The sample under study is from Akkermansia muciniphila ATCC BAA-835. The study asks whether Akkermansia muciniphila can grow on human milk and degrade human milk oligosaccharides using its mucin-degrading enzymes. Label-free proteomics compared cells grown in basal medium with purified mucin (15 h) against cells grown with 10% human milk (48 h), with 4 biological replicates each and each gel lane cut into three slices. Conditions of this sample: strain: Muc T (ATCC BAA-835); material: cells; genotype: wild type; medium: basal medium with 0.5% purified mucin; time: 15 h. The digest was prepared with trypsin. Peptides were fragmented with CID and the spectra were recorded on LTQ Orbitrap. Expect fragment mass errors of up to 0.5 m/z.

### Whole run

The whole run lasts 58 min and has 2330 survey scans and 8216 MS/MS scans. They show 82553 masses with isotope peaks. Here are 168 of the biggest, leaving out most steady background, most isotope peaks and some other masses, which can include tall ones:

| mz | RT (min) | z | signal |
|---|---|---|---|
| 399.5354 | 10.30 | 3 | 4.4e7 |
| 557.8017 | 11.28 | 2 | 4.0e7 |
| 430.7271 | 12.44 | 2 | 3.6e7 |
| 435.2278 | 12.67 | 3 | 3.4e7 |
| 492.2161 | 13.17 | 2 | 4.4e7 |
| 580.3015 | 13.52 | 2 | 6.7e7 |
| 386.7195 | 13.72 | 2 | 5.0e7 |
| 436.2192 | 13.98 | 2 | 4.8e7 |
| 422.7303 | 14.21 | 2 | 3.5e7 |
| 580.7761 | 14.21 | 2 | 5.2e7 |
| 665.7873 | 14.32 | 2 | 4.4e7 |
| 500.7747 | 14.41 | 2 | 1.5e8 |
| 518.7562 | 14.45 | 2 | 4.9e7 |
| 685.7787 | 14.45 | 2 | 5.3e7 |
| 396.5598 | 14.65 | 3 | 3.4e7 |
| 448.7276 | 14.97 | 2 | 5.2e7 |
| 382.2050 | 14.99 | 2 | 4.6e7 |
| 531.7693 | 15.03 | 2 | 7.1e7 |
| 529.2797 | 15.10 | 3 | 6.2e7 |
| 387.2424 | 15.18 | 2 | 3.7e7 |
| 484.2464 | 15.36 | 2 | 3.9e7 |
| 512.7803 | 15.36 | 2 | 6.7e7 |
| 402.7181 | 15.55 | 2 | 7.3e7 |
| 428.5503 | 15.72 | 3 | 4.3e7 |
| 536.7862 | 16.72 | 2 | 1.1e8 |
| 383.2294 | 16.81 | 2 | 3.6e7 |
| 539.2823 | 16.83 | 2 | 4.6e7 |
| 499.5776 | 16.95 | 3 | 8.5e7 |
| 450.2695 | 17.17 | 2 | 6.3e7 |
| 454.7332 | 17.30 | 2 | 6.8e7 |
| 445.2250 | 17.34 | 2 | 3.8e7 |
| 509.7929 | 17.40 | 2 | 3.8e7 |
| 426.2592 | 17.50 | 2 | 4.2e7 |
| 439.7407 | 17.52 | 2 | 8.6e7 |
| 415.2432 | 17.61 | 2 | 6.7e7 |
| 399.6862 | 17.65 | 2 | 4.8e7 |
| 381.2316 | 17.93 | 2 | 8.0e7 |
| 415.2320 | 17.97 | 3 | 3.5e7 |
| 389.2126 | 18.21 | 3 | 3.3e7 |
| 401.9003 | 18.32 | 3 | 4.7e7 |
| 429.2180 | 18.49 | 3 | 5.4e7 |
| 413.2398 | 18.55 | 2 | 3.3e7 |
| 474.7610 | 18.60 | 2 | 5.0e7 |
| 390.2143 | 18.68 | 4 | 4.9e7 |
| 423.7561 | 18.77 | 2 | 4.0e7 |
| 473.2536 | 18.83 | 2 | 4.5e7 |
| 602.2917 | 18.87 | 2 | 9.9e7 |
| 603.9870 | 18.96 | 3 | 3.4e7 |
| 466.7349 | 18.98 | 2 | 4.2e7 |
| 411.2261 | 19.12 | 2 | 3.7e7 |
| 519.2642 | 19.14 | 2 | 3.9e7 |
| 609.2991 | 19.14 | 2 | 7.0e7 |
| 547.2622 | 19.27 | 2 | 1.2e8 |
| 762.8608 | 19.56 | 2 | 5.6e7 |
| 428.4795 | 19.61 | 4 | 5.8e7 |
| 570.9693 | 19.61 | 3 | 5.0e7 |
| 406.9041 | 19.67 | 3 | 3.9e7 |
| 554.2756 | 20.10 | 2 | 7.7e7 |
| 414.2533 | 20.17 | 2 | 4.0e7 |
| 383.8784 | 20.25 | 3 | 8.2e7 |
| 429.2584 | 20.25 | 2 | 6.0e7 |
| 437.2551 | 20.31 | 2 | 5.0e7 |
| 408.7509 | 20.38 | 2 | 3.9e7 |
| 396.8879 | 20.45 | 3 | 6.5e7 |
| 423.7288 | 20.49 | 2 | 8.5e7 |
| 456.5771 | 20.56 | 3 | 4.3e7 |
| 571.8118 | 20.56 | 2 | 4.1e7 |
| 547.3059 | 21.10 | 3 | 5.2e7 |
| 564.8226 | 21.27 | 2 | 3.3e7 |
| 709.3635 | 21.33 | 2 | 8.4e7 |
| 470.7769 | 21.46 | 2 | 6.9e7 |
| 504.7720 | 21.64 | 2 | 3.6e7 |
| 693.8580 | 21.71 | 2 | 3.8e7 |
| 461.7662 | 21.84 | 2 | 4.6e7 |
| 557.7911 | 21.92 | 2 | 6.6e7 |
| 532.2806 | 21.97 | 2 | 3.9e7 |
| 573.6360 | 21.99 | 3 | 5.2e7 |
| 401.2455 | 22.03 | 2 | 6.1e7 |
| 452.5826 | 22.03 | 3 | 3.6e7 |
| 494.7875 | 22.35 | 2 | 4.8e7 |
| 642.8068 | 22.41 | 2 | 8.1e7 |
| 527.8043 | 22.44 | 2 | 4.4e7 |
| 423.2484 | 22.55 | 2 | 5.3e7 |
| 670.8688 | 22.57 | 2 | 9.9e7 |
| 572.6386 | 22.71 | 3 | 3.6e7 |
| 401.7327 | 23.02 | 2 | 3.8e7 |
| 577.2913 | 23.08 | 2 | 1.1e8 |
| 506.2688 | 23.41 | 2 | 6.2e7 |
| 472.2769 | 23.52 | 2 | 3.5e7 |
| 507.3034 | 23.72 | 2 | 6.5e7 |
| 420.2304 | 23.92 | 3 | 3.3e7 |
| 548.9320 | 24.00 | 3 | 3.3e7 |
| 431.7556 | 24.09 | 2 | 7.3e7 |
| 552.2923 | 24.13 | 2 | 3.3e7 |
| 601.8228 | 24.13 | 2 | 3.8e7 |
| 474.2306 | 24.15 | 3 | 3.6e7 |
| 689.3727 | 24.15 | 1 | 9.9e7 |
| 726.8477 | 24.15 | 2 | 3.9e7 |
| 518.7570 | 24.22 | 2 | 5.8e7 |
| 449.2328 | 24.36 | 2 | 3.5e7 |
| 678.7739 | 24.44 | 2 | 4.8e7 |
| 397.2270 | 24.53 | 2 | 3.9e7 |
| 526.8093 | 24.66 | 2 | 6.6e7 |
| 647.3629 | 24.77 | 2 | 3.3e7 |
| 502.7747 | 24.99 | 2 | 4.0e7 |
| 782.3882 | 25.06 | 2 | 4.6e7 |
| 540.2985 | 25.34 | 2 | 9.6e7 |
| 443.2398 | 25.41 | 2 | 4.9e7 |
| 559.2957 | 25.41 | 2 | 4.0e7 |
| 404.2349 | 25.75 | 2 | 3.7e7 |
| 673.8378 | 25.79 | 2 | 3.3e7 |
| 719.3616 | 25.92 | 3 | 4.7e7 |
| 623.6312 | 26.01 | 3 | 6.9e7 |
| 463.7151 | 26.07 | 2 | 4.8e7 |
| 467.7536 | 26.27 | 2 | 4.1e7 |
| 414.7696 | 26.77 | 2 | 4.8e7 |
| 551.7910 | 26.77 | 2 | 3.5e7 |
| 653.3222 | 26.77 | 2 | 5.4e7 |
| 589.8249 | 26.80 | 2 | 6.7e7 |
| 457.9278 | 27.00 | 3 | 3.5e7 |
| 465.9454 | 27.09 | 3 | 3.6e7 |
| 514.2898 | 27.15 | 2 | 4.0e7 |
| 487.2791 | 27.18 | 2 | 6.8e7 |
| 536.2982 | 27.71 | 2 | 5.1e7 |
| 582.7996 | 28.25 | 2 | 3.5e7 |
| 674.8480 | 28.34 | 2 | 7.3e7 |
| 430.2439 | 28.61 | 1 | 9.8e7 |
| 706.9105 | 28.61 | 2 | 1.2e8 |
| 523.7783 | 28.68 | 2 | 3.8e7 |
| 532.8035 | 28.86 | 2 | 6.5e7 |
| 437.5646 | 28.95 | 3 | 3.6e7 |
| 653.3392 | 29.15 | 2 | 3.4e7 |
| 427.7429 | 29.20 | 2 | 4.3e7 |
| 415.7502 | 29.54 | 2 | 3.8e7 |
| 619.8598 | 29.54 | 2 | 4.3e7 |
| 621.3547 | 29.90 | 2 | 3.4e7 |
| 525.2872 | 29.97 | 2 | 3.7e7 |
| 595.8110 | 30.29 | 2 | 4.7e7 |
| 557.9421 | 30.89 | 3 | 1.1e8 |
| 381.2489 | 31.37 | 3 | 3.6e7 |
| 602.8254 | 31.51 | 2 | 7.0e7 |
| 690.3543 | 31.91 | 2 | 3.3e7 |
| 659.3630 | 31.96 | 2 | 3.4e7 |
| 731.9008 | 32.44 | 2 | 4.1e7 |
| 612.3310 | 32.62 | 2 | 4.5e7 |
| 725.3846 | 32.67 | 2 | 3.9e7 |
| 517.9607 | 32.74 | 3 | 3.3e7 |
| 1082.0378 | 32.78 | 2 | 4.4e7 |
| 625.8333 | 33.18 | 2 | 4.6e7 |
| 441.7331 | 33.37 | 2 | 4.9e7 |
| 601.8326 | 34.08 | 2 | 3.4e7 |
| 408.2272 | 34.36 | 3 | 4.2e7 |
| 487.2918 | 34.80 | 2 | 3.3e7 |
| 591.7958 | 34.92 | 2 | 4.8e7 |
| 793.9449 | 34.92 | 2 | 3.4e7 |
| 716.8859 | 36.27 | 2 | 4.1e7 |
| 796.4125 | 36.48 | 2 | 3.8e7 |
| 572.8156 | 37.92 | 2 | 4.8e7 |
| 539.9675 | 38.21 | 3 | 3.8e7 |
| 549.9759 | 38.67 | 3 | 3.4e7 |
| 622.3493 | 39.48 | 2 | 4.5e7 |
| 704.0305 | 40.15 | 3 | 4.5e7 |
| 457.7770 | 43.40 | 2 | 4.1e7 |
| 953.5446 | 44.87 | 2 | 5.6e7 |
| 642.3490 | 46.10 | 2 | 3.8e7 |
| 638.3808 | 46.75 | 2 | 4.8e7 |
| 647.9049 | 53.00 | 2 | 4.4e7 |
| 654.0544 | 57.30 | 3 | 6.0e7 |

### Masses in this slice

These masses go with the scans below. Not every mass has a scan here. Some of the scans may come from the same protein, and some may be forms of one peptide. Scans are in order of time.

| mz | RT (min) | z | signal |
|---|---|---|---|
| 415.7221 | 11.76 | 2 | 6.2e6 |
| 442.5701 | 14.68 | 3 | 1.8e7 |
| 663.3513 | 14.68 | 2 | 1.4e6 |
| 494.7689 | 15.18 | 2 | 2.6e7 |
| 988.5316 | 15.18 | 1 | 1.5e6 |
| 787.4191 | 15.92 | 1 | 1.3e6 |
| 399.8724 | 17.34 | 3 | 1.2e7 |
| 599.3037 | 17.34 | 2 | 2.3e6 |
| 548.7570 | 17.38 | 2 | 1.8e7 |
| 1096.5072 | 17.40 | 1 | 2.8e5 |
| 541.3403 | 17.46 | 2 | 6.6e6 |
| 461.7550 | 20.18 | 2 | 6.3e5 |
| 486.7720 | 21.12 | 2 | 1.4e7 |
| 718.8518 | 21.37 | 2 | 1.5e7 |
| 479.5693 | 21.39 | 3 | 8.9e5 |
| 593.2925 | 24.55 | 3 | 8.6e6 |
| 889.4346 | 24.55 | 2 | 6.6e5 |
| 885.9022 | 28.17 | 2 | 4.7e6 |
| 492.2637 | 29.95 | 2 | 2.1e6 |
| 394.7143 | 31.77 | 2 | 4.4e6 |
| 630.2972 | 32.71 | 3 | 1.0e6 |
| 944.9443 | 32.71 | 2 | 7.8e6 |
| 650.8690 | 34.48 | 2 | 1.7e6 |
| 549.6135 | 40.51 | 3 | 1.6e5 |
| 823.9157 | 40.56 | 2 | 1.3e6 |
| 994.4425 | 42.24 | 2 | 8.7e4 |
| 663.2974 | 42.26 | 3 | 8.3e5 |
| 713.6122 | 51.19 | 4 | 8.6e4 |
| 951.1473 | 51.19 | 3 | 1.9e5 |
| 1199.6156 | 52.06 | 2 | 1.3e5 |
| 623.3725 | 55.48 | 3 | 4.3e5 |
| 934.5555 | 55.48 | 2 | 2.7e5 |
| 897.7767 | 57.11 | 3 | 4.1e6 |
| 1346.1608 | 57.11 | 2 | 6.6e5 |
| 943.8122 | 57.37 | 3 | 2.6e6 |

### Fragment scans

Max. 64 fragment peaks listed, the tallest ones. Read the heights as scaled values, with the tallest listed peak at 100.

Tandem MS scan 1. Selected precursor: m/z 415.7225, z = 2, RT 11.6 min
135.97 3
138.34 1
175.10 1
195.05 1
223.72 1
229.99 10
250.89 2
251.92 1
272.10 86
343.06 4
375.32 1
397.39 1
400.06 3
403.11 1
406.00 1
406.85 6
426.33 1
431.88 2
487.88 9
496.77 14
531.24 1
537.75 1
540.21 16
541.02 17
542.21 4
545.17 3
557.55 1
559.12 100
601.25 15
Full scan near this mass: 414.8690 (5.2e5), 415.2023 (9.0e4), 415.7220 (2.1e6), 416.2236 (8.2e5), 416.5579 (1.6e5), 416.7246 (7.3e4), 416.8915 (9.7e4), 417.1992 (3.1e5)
Rank 1: TQLTDPR
Confidence: very likely
From: Transketolase (Amuc_0530, B2UNZ8)
Assignments: 272.10: y2, 601.25: y5, 229.99: b2, 343.06: b3, 559.12: b5, 541.02: b5-H2O, 406.85: parent-H2O^2

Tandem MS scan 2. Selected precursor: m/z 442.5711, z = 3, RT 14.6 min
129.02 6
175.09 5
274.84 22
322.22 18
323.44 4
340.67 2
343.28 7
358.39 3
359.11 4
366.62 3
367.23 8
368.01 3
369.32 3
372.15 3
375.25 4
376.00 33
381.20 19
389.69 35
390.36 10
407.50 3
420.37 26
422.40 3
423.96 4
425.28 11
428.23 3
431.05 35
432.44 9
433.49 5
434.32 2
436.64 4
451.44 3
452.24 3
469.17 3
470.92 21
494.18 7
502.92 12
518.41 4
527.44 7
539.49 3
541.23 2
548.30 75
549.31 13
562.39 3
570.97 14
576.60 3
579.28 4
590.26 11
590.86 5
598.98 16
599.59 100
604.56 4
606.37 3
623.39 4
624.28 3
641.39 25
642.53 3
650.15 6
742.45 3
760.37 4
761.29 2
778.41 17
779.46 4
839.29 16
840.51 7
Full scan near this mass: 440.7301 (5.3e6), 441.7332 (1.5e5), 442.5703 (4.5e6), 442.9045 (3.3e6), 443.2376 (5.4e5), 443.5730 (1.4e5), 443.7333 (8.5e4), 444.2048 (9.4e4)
Rank 1: KGSITPGHPEFR
Confidence: near certain
From: Transketolase (Amuc_0530, B2UNZ8)
Assignments: 175.09: y1, 322.22: y2, 548.30: y4, 742.45: y6, 839.29: y7, 420.37: y7^2, 470.92: y8^2, 527.44: y9^2, 570.97: y10^2, 599.59: y11^2, 641.39: b7, 778.41: b8, 389.69: b8^2, 502.92: b10^2, 623.39: b7-H2O, 274.84: y4^2 or y7-H2O^3, 549.31: y4 M+1, 642.53: b7 M+1, 779.46: b8 M+1

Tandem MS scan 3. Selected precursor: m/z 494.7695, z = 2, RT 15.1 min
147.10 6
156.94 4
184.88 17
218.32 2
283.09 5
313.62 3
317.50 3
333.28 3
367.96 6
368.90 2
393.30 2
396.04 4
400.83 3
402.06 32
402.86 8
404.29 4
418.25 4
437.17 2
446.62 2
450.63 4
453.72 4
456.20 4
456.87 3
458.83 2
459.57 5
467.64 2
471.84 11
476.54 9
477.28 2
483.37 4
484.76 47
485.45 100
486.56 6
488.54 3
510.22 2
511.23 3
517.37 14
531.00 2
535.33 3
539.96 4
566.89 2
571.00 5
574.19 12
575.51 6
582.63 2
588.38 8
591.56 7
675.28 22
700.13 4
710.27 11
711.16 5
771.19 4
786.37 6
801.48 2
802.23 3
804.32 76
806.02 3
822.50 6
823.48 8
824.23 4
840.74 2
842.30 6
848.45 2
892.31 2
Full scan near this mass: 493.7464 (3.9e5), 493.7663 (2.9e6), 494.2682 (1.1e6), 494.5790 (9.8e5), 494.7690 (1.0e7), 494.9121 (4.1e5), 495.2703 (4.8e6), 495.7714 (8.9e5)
Rank 1: AIESAVEAAK
Confidence: near certain
From: Transketolase (Amuc_0530, B2UNZ8)
Assignments: 147.10: y1, 418.25: y4, 517.37: y5, 588.38: y6, 675.28: y7, 804.32: y8, 184.88: b2, 700.13: b7, 771.19: b8, 842.30: b9, 786.37: y8-H2O, 485.45: parent-H2O^2

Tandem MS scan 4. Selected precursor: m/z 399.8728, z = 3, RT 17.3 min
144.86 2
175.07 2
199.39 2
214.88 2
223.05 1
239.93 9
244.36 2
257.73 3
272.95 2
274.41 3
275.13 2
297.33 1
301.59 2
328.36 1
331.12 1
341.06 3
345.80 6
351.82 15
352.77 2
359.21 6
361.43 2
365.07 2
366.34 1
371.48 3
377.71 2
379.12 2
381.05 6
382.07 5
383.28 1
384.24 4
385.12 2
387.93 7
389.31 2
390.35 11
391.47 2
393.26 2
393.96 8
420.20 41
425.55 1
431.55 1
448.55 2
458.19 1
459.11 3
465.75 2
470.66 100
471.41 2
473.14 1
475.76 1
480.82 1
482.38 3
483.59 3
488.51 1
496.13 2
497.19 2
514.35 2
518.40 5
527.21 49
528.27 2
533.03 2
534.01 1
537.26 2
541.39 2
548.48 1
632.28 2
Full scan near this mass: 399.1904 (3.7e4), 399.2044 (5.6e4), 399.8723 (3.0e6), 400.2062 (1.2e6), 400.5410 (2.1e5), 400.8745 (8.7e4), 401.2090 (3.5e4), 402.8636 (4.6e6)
Compared with scan 2, the neutral mass is about 128.09 Da lighter. Recurring here: scan 2's y1, y7^2, y8^2 and y9^2.
Rank 1: GSITPGHPEFR
Confidence: near certain
From: Transketolase (Amuc_0530, B2UNZ8)
Assignments: 175.07: y1, 420.20: y7^2, 470.66: y8^2, 527.21: y9^2, 351.82: y9^3, 359.21: b4, 239.93: b3-H2O

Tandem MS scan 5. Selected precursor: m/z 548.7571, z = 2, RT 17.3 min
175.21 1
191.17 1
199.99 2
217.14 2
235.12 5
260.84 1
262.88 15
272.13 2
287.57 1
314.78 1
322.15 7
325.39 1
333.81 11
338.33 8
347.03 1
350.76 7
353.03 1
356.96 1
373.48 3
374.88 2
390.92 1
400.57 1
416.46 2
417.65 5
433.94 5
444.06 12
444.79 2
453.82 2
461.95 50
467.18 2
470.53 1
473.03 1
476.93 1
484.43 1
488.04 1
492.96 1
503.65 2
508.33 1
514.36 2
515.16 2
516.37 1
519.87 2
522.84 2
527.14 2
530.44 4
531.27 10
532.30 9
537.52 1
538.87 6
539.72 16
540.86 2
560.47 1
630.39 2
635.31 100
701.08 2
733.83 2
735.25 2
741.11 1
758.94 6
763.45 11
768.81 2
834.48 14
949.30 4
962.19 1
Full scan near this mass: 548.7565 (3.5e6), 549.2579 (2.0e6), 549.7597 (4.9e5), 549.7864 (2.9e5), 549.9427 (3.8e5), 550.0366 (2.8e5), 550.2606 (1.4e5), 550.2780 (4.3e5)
Rank 1: FDAQPAEYR
Confidence: near certain
From: Transketolase (Amuc_0530, B2UNZ8)
Assignments: 338.33: y2, 635.31: y5, 763.45: y6, 834.48: y7, 417.65: y7^2, 949.30: y8, 262.88: b2, 333.81: b3, 461.95: b4, 444.06: b4-H2O, 235.12: a2, 531.27: a5, 539.72: parent-H2O^2

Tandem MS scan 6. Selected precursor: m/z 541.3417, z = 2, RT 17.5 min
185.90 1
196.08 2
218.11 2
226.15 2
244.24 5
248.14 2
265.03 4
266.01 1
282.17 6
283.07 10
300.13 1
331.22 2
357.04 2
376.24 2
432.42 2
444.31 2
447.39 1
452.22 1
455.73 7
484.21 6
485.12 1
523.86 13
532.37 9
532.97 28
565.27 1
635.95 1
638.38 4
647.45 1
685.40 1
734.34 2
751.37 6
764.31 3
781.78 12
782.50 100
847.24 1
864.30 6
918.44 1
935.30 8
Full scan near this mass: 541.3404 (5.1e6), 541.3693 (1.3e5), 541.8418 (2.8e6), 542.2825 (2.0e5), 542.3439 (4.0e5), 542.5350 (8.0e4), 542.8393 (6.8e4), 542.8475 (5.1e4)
Rank 1: NGKPQLIIAK
Confidence: near certain
From: Transketolase (Amuc_0530, B2UNZ8)
Assignments: 218.11: y2, 331.22: y3, 444.31: y4, 782.50: y7, 455.73: y8^2, 484.21: y9^2, 638.38: b6, 751.37: b7, 376.24: b7^2, 282.17: b3-H2O, 283.07: b3-NH3, 532.37: parent-H2O^2

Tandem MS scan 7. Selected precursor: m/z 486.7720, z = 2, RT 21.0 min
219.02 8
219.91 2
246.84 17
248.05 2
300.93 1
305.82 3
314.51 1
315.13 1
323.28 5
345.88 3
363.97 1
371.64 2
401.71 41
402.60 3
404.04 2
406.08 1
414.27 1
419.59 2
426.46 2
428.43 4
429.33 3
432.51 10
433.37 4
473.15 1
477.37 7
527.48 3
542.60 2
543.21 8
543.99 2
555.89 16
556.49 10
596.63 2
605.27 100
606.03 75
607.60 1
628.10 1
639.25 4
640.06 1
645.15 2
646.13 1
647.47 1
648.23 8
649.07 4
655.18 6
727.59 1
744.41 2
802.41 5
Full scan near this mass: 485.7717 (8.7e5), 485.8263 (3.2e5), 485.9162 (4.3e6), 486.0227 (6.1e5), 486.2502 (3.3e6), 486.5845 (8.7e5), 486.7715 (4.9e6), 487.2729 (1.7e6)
Rank 1: no confident match

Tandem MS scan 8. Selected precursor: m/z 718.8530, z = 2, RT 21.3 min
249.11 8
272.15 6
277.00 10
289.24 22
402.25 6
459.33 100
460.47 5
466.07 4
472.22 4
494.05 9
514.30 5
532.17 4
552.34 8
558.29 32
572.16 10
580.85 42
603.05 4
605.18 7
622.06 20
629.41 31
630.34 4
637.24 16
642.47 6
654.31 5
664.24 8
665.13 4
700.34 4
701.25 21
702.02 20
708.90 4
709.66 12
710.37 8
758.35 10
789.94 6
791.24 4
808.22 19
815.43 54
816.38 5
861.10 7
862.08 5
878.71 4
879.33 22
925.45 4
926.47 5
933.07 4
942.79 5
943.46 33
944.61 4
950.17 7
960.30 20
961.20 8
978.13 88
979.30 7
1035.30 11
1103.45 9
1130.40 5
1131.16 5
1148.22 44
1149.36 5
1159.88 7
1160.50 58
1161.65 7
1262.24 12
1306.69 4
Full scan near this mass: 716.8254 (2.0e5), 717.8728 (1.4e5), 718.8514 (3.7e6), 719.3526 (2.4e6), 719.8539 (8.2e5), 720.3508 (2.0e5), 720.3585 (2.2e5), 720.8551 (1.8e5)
Rank 1: YLGC[Carbamidomethyl]QGEAVGINR
Confidence: near certain
From: Transketolase (Amuc_0530, B2UNZ8)
Assignments: 289.24: y2, 402.25: y3, 459.33: y4, 558.29: y5, 629.41: y6, 758.35: y7, 815.43: y8, 943.46: y9, 472.22: y9^2, 1103.45: y10, 552.34: y10^2, 1160.50: y11, 580.85: y11^2, 637.24: y12^2, 277.00: b2, 494.05: b4, 622.06: b5, 808.22: b7, 879.33: b8, 978.13: b9, 1035.30: b10, 1148.22: b11, 272.15: y2-NH3, 925.45: y9-H2O, 926.47: y9-NH3, 605.18: b5-NH3, 791.24: b7-NH3, 960.30: b9-H2O, 1130.40: b11-H2O, 249.11: a2, 466.07: a4, 709.66: parent-H2O^2, 460.47: y4 M+1, 630.34: y6 M+1, 816.38: y8 M+1, 944.61: y9 M+1, 961.20: b9-H2O M+1, 979.30: b9 M+1, 1149.36: b11 M+1, 1161.65: y11 M+1

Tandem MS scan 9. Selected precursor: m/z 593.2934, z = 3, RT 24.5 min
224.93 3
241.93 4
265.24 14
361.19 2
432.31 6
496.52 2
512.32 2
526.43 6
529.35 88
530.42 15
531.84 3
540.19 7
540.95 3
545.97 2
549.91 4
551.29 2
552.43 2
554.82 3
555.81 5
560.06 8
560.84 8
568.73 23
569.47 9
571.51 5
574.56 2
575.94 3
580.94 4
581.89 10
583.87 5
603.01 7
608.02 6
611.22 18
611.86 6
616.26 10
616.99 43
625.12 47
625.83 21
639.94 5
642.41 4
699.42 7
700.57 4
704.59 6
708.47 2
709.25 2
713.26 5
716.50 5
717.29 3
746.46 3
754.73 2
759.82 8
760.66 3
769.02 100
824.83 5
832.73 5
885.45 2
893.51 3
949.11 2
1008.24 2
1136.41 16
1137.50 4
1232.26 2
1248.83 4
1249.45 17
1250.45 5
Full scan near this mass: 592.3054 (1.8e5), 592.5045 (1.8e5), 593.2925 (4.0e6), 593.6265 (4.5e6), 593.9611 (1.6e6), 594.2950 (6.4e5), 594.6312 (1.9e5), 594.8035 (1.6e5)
Rank 1: LQEEAHANWGIPAGER
Confidence: near certain
From: Transketolase (Amuc_0530, B2UNZ8)
Assignments: 361.19: y3, 432.31: y4, 529.35: y5, 265.24: y5^2, 642.41: y6, 699.42: y7, 885.45: y8, 639.94: y12^2, 704.59: y13^2, 769.02: y14^2, 708.47: b6, 893.51: b8, 540.19: b9^2, 1136.41: b10, 568.73: b10^2, 1249.45: b11, 625.12: b11^2, 759.82: y14-H2O^2, 560.06: b10-H2O^2, 616.26: b11-H2O^2, 530.42: y5 M+1, 700.57: y7 M+1, 1137.50: b10 M+1, 1250.45: b11 M+1

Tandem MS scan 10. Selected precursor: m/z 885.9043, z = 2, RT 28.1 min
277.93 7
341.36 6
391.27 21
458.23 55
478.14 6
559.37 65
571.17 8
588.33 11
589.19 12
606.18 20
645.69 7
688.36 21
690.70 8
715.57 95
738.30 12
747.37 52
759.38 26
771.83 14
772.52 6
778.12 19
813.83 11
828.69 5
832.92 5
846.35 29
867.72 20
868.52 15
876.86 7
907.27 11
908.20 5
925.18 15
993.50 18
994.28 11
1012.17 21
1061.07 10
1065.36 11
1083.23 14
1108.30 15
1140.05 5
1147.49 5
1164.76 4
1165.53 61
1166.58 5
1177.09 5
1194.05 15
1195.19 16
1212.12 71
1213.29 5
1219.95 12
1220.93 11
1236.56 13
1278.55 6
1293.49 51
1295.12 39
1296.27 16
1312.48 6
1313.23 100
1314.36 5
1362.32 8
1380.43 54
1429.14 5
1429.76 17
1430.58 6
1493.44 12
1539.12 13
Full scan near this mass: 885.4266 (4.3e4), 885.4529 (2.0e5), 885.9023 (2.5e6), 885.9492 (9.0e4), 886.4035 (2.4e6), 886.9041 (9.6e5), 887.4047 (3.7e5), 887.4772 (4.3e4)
Rank 1: NYLSGAGDFSAETPEGR
Confidence: near certain
From: Transketolase (Amuc_0530, B2UNZ8)
Assignments: 458.23: y4, 559.37: y5, 688.36: y6, 759.38: y7, 846.35: y8, 993.50: y9, 1108.30: y10, 1165.53: y11, 1236.56: y12, 1293.49: y13, 1380.43: y14, 690.70: y14^2, 1493.44: y15, 747.37: y15^2, 828.69: y16^2, 277.93: b2, 391.27: b3, 478.14: b4, 606.18: b6, 778.12: b8, 925.18: b9, 1012.17: b10, 1083.23: b11, 1313.23: b13, 1147.49: y11-H2O, 738.30: y15-H2O^2, 588.33: b6-H2O, 589.19: b6-NH3, 907.27: b9-H2O, 1065.36: b11-H2O, 876.86: parent-H2O^2, 1166.58: y11 M+1, 1314.36: b13 M+1

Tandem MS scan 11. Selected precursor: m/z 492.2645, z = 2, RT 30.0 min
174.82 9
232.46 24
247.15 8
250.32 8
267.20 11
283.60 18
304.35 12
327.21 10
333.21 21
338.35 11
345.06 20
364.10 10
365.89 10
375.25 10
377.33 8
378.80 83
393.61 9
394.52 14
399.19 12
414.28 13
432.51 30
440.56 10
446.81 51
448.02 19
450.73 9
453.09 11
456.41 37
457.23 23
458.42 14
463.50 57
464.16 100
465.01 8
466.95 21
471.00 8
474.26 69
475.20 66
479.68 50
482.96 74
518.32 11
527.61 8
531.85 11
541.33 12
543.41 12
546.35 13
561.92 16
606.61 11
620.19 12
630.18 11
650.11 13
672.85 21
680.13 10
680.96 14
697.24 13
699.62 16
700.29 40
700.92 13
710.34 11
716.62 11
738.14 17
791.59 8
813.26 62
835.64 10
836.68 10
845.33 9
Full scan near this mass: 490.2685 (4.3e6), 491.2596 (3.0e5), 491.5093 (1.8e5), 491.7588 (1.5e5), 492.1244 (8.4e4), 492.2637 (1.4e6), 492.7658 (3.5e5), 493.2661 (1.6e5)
Rank 1: AVIDQYFK
Confidence: likely
From: Twitching motility protein (Amuc_0166, B2ULW6), if the peptide is right
Assignments: 700.29: y5, 813.26: y6, 399.19: b4, 482.96: parent-H2O^2

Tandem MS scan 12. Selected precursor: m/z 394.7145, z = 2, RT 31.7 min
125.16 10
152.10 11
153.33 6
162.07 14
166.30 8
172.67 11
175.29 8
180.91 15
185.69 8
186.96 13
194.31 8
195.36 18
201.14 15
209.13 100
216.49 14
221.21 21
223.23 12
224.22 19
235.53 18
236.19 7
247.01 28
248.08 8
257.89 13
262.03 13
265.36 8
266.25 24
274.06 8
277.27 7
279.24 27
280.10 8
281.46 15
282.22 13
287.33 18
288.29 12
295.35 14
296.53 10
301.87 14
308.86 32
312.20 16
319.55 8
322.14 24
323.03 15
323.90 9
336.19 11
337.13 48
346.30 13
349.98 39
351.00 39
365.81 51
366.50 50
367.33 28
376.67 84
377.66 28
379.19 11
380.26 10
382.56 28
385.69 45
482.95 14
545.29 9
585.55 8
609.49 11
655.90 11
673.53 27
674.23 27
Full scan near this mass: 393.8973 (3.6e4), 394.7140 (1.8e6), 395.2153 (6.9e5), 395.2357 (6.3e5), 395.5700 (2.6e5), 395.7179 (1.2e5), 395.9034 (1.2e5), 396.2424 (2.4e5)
Rank 1: no peptide assigned

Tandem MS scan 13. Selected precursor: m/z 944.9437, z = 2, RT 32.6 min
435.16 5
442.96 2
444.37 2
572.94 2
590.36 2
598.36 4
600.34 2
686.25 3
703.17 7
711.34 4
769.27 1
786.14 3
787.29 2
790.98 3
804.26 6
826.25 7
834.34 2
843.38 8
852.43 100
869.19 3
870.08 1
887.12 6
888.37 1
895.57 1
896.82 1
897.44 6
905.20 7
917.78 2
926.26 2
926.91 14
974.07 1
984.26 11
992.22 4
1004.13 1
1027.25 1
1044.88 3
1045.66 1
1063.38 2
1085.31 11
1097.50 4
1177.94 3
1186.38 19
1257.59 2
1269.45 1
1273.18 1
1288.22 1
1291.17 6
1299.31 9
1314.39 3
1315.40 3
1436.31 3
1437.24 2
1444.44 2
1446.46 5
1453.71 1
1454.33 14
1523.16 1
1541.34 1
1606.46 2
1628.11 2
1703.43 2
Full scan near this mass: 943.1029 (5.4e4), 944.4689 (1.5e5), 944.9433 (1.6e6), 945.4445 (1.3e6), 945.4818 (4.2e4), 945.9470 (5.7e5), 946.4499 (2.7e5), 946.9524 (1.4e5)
Rank 1: ANPC[Carbamidomethyl]FLTTSADLYSSNK
Confidence: near certain
From: Transketolase (Amuc_0530, B2UNZ8)
Assignments: 435.16: y4, 711.34: y6, 826.25: y7, 897.44: y8, 984.26: y9, 1085.31: y10, 1186.38: y11, 1299.31: y12, 1446.46: y13, 852.43: y15^2, 703.17: b6, 804.26: b7, 905.20: b8, 992.22: b9, 1454.33: b13, 843.38: y15-H2O^2, 572.94: b5-NH3, 686.25: b6-NH3, 786.14: b7-H2O, 887.12: b8-H2O, 1436.31: b13-H2O, 1437.24: b13-H2O M+1

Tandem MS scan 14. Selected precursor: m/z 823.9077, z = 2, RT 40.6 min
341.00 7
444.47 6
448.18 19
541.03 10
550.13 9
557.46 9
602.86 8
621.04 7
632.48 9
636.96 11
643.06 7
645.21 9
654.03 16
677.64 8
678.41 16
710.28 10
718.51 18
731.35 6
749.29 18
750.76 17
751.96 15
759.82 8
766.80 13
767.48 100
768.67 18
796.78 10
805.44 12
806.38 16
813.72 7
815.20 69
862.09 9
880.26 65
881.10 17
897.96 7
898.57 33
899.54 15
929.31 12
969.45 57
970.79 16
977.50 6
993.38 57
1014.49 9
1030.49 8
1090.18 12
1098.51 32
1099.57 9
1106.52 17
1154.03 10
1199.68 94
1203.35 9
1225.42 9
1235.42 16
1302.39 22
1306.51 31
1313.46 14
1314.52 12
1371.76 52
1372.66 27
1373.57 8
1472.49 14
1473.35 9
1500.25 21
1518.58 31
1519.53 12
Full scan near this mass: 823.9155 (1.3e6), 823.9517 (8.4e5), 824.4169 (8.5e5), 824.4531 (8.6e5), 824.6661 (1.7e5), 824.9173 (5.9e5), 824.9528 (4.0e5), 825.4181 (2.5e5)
Rank 1: NLLAEIC[Carbamidomethyl]DPQAFQK
Confidence: very likely
From: Twitching motility protein (Amuc_0166, B2ULW6)
Assignments: 621.04: y5, 718.51: y6, 993.38: y8, 1106.52: y9, 1235.42: y10, 1306.51: y11, 710.28: y12^2, 766.80: y13^2, 341.00: b3, 541.03: b5, 929.31: b8, 1225.42: b11, 654.03: y11^2 or b6, 815.20: parent-H2O^2

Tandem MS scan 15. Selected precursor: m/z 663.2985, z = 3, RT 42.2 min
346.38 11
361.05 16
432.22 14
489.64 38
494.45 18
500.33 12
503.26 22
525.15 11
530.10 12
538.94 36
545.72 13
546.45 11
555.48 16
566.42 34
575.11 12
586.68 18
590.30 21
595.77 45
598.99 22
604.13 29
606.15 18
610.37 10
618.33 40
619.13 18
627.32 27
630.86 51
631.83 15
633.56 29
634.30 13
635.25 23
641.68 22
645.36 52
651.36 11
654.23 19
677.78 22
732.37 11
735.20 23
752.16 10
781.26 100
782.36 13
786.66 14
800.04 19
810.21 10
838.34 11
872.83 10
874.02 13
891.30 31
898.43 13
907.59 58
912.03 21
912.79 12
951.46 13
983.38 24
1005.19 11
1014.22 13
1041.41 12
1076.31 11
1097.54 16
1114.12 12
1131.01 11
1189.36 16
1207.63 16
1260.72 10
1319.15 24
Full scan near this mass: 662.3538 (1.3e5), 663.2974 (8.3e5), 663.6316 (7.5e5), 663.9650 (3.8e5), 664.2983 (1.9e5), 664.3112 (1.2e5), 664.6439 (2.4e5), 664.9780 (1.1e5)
Rank 1: EKDFNAWNAMYEQWR
Confidence: near certain
From: Transketolase (Amuc_0530, B2UNZ8)
Assignments: 361.05: y2, 618.33: y4, 781.26: y5, 983.38: y7, 1097.54: y8, 677.78: y10^2, 735.20: y11^2, 634.30: b5, 891.30: b7, 1005.19: b8, 1076.31: b9, 538.94: b9^2, 1207.63: b10, 604.13: b10^2, 907.59: b14^2, 898.43: b14-H2O^2, 782.36: y5 M+1

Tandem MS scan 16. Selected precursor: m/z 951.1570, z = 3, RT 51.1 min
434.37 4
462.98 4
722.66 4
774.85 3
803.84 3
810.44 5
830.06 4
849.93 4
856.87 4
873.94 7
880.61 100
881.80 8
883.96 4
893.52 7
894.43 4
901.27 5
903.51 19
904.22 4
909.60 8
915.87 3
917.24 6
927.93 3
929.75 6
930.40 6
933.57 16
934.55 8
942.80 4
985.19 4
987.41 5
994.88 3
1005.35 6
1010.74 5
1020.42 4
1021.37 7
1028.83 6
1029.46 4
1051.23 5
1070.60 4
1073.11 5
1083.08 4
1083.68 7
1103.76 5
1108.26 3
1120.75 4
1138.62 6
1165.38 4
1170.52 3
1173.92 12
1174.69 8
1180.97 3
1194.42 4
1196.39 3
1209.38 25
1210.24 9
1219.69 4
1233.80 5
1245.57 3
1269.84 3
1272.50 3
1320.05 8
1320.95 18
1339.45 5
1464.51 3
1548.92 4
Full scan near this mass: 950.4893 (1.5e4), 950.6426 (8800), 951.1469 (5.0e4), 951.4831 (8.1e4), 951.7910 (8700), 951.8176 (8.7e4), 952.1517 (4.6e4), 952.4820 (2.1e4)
Rank 1: VIPNLDVIRPADPEETAGAWMAAMQR
Confidence: very likely
From: Transketolase (Amuc_0530, B2UNZ8)
Assignments: 434.37: y3, 893.52: y7, 1021.37: y9, 774.85: y14^2, 1051.23: y19^2, 830.06: b15^2, 1073.11: b20^2, 1138.62: b21^2, 1173.92: b22^2, 1209.38: b23^2, 880.61: b16^2 or y24^3, 894.43: y7 M+1

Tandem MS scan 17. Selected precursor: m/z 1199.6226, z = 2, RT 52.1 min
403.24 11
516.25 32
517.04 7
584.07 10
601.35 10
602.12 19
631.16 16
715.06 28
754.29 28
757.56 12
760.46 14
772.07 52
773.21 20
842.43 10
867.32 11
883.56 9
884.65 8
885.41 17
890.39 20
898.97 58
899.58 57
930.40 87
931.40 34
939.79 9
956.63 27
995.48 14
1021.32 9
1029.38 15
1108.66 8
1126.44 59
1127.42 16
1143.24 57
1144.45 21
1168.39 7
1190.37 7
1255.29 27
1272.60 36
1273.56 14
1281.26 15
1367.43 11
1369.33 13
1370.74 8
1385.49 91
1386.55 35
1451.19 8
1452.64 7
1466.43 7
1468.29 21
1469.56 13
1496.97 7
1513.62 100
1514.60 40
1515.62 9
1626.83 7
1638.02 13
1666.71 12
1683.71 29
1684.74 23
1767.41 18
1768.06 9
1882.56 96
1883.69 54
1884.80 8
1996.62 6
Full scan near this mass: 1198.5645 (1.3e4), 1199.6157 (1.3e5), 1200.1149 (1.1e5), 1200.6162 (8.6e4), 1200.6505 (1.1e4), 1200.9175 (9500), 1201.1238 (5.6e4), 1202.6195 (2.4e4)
Rank 1: no peptide assigned

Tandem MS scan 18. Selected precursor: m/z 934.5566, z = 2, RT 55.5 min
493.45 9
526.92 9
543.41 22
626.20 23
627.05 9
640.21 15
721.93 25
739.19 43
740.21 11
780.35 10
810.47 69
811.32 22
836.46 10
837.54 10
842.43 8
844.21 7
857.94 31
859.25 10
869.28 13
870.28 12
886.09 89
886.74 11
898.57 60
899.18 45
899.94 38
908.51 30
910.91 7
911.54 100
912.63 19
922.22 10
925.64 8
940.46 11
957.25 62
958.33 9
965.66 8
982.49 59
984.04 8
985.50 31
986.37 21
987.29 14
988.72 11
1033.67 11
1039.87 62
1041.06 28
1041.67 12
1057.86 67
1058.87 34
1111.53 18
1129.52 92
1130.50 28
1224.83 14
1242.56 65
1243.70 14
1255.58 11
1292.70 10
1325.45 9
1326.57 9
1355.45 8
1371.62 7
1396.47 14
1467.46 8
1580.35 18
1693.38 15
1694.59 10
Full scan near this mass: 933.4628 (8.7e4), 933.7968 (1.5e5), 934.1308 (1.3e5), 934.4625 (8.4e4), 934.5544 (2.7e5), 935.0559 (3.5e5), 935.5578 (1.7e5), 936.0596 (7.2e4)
Rank 1: VAVNEILFATPAVAAIIR
Confidence: near certain
From: Twitching motility protein (Amuc_0166, B2ULW6)
Assignments: 543.41: y5, 810.47: y8, 911.54: y9, 982.49: y10, 1129.52: y11, 1242.56: y12, 1355.45: y13, 626.20: b6, 739.19: b7, 886.09: b8, 957.25: b9, 1325.45: b13, 1396.47: b14, 965.66: y10-NH3, 1111.53: y11-H2O, 869.28: b8-NH3, 940.46: b9-NH3, 925.64: parent-H2O^2, 627.05: b6 M+1, 740.21: b7 M+1, 811.32: y8 M+1, 912.63: y9 M+1, 958.33: b9 M+1, 1130.50: y11 M+1, 1243.70: y12 M+1, 1326.57: b13 M+1

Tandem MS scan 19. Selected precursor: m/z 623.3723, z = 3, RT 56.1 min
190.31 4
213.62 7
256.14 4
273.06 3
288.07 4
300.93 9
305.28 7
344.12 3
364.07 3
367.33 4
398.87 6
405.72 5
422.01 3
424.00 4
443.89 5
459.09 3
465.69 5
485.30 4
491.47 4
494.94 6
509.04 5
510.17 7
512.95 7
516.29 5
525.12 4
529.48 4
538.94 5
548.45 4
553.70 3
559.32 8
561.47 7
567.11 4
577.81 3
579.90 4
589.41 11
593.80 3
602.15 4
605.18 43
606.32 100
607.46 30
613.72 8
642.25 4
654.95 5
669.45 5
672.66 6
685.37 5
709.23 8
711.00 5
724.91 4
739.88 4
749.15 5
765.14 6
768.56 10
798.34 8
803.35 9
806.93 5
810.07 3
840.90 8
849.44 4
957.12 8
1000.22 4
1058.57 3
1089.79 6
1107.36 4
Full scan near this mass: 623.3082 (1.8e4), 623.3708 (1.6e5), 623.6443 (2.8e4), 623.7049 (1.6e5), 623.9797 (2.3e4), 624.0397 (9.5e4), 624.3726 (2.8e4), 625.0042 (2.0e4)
Rank 1: VAVNEILFATPAVAAIIR
Confidence: very likely
From: Twitching motility protein (Amuc_0166, B2ULW6)
Assignments: 288.07: y2, 1058.57: b10, 605.18: b12-H2O^2

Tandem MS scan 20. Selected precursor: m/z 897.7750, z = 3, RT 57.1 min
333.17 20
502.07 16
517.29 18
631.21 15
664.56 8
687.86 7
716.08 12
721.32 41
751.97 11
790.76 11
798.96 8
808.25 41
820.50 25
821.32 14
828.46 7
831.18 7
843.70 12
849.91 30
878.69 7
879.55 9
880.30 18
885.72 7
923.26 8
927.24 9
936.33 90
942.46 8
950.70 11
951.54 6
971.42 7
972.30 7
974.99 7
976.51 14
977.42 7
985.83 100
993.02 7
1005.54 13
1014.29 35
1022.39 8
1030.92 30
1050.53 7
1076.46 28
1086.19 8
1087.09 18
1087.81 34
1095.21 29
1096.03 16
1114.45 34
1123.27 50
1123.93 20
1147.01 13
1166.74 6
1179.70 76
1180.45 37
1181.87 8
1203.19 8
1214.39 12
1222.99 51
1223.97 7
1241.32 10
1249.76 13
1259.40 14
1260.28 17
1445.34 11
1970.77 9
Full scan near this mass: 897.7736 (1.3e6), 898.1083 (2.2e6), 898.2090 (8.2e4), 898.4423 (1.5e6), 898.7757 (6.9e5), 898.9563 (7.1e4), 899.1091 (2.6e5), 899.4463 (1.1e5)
Rank 1: DTEGVEC[Carbamidomethyl]TTGPLGQGIANAVGFALSAR
Confidence: near certain
From: Transketolase (Amuc_0530, B2UNZ8)
Assignments: 333.17: y3, 517.29: y5, 664.56: y6, 721.32: y7, 820.50: y8, 1005.54: y10, 1076.46: y11, 687.86: y14^2, 849.91: y18^2, 1030.92: y21^2, 502.07: b5, 631.21: b6, 1050.53: b10, 1260.28: b12, 1445.34: b14, 751.97: b15^2, 808.25: b16^2, 843.70: b17^2, 936.33: b19^2, 1970.77: b20, 985.83: b20^2, 1014.29: b21^2, 1087.81: b22^2, 1123.27: b23^2, 1179.70: b24^2, 1259.40: b26^2, 927.24: b19-H2O^2, 1114.45: b23-H2O^2, 1214.39: b25-H2O^2, 942.46: y20-NH3^2 or y20-H2O^2

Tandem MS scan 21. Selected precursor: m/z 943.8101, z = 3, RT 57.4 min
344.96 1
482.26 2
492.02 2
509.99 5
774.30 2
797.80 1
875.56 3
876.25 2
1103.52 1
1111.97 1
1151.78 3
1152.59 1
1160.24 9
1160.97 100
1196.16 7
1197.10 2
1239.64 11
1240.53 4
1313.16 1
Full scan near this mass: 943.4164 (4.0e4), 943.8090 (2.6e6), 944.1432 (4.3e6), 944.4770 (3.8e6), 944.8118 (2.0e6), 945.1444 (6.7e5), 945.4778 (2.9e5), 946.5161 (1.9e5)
Rank 1: FGFSAPGTQVLEELGMNVDNVVAAVHK
Confidence: toss-up
From: Transketolase (Amuc_0530, B2UNZ8), if the peptide is right
Assignments: 1160.97: y22^2, 1196.16: y23^2, 1239.64: y24^2, 509.99: b5, 1151.78: y22-H2O^2, 875.56: b9-H2O

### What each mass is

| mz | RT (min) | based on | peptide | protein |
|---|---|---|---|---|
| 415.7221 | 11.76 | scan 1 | TQLTDPR | Transketolase (B2UNZ8) |
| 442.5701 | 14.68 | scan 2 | KGSITPGHPEFR | Transketolase (B2UNZ8) |
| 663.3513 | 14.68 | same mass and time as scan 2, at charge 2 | KGSITPGHPEFR | Transketolase (B2UNZ8) |
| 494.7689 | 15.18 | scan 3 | AIESAVEAAK | Transketolase (B2UNZ8) |
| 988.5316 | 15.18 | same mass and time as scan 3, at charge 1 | AIESAVEAAK | Transketolase (B2UNZ8) |
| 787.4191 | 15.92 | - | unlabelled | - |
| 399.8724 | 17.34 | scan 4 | GSITPGHPEFR | Transketolase (B2UNZ8) |
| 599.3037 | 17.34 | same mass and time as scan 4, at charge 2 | GSITPGHPEFR | Transketolase (B2UNZ8) |
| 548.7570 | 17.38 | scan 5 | FDAQPAEYR | Transketolase (B2UNZ8) |
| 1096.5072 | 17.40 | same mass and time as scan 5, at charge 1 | FDAQPAEYR | Transketolase (B2UNZ8) |
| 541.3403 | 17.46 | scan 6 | NGKPQLIIAK | Transketolase (B2UNZ8) |
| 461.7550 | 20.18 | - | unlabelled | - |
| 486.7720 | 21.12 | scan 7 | unlabelled | - |
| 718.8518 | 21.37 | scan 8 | YLGC[Carbamidomethyl]QGEAVGINR | Transketolase (B2UNZ8) |
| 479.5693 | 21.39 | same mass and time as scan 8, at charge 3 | YLGC[Carbamidomethyl]QGEAVGINR | Transketolase (B2UNZ8) |
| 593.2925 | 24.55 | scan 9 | LQEEAHANWGIPAGER | Transketolase (B2UNZ8) |
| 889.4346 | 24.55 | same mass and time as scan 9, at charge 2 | LQEEAHANWGIPAGER | Transketolase (B2UNZ8) |
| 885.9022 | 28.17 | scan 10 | NYLSGAGDFSAETPEGR | Transketolase (B2UNZ8) |
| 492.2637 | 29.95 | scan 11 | AVIDQYFK (uncertain) | Twitching motility protein (B2ULW6), if the peptide is right |
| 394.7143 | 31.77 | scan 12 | unlabelled | - |
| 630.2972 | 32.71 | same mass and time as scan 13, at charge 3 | ANPC[Carbamidomethyl]FLTTSADLYSSNK | Transketolase (B2UNZ8) |
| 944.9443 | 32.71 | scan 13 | ANPC[Carbamidomethyl]FLTTSADLYSSNK | Transketolase (B2UNZ8) |
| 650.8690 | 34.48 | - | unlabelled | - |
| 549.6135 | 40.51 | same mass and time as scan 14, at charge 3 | NLLAEIC[Carbamidomethyl]DPQAFQK | Twitching motility protein (B2ULW6) |
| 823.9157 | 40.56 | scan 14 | NLLAEIC[Carbamidomethyl]DPQAFQK | Twitching motility protein (B2ULW6) |
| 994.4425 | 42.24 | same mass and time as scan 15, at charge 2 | EKDFNAWNAMYEQWR | Transketolase (B2UNZ8) |
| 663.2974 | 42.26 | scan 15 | EKDFNAWNAMYEQWR | Transketolase (B2UNZ8) |
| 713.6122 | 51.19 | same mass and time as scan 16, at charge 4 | VIPNLDVIRPADPEETAGAWMAAMQR | Transketolase (B2UNZ8) |
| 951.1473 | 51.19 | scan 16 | VIPNLDVIRPADPEETAGAWMAAMQR | Transketolase (B2UNZ8) |
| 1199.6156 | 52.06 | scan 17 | unlabelled | - |
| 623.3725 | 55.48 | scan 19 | VAVNEILFATPAVAAIIR | Twitching motility protein (B2ULW6) |
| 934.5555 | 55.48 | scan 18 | VAVNEILFATPAVAAIIR | Twitching motility protein (B2ULW6) |
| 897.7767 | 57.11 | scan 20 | DTEGVEC[Carbamidomethyl]TTGPLGQGIANAVGFALSAR | Transketolase (B2UNZ8) |
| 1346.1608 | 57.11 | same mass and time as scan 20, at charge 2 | DTEGVEC[Carbamidomethyl]TTGPLGQGIANAVGFALSAR | Transketolase (B2UNZ8) |
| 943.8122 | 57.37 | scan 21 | FGFSAPGTQVLEELGMNVDNVVAAVHK (uncertain) | Transketolase (B2UNZ8), if the peptide is right |

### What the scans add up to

- Scans 1, 2, 3, 4, 5, 6, 8, 9, 10, 13, 15, 16 and 20: 13 peptides of Transketolase (Amuc_0530, B2UNZ8). These scans cover residues 105-143, 208-214, 234-243, 247-256, 280-295, 314-328, 383-416, 497-522, 601-609 and 634-646 of its 677 residues. Scan 21 may belong here too.
- Scans 14, 18 and 19: 2 peptides of Twitching motility protein (Amuc_0166, B2ULW6). These scans cover residues 50-63 and 279-296 of its 364 residues. Scan 11 may belong here too.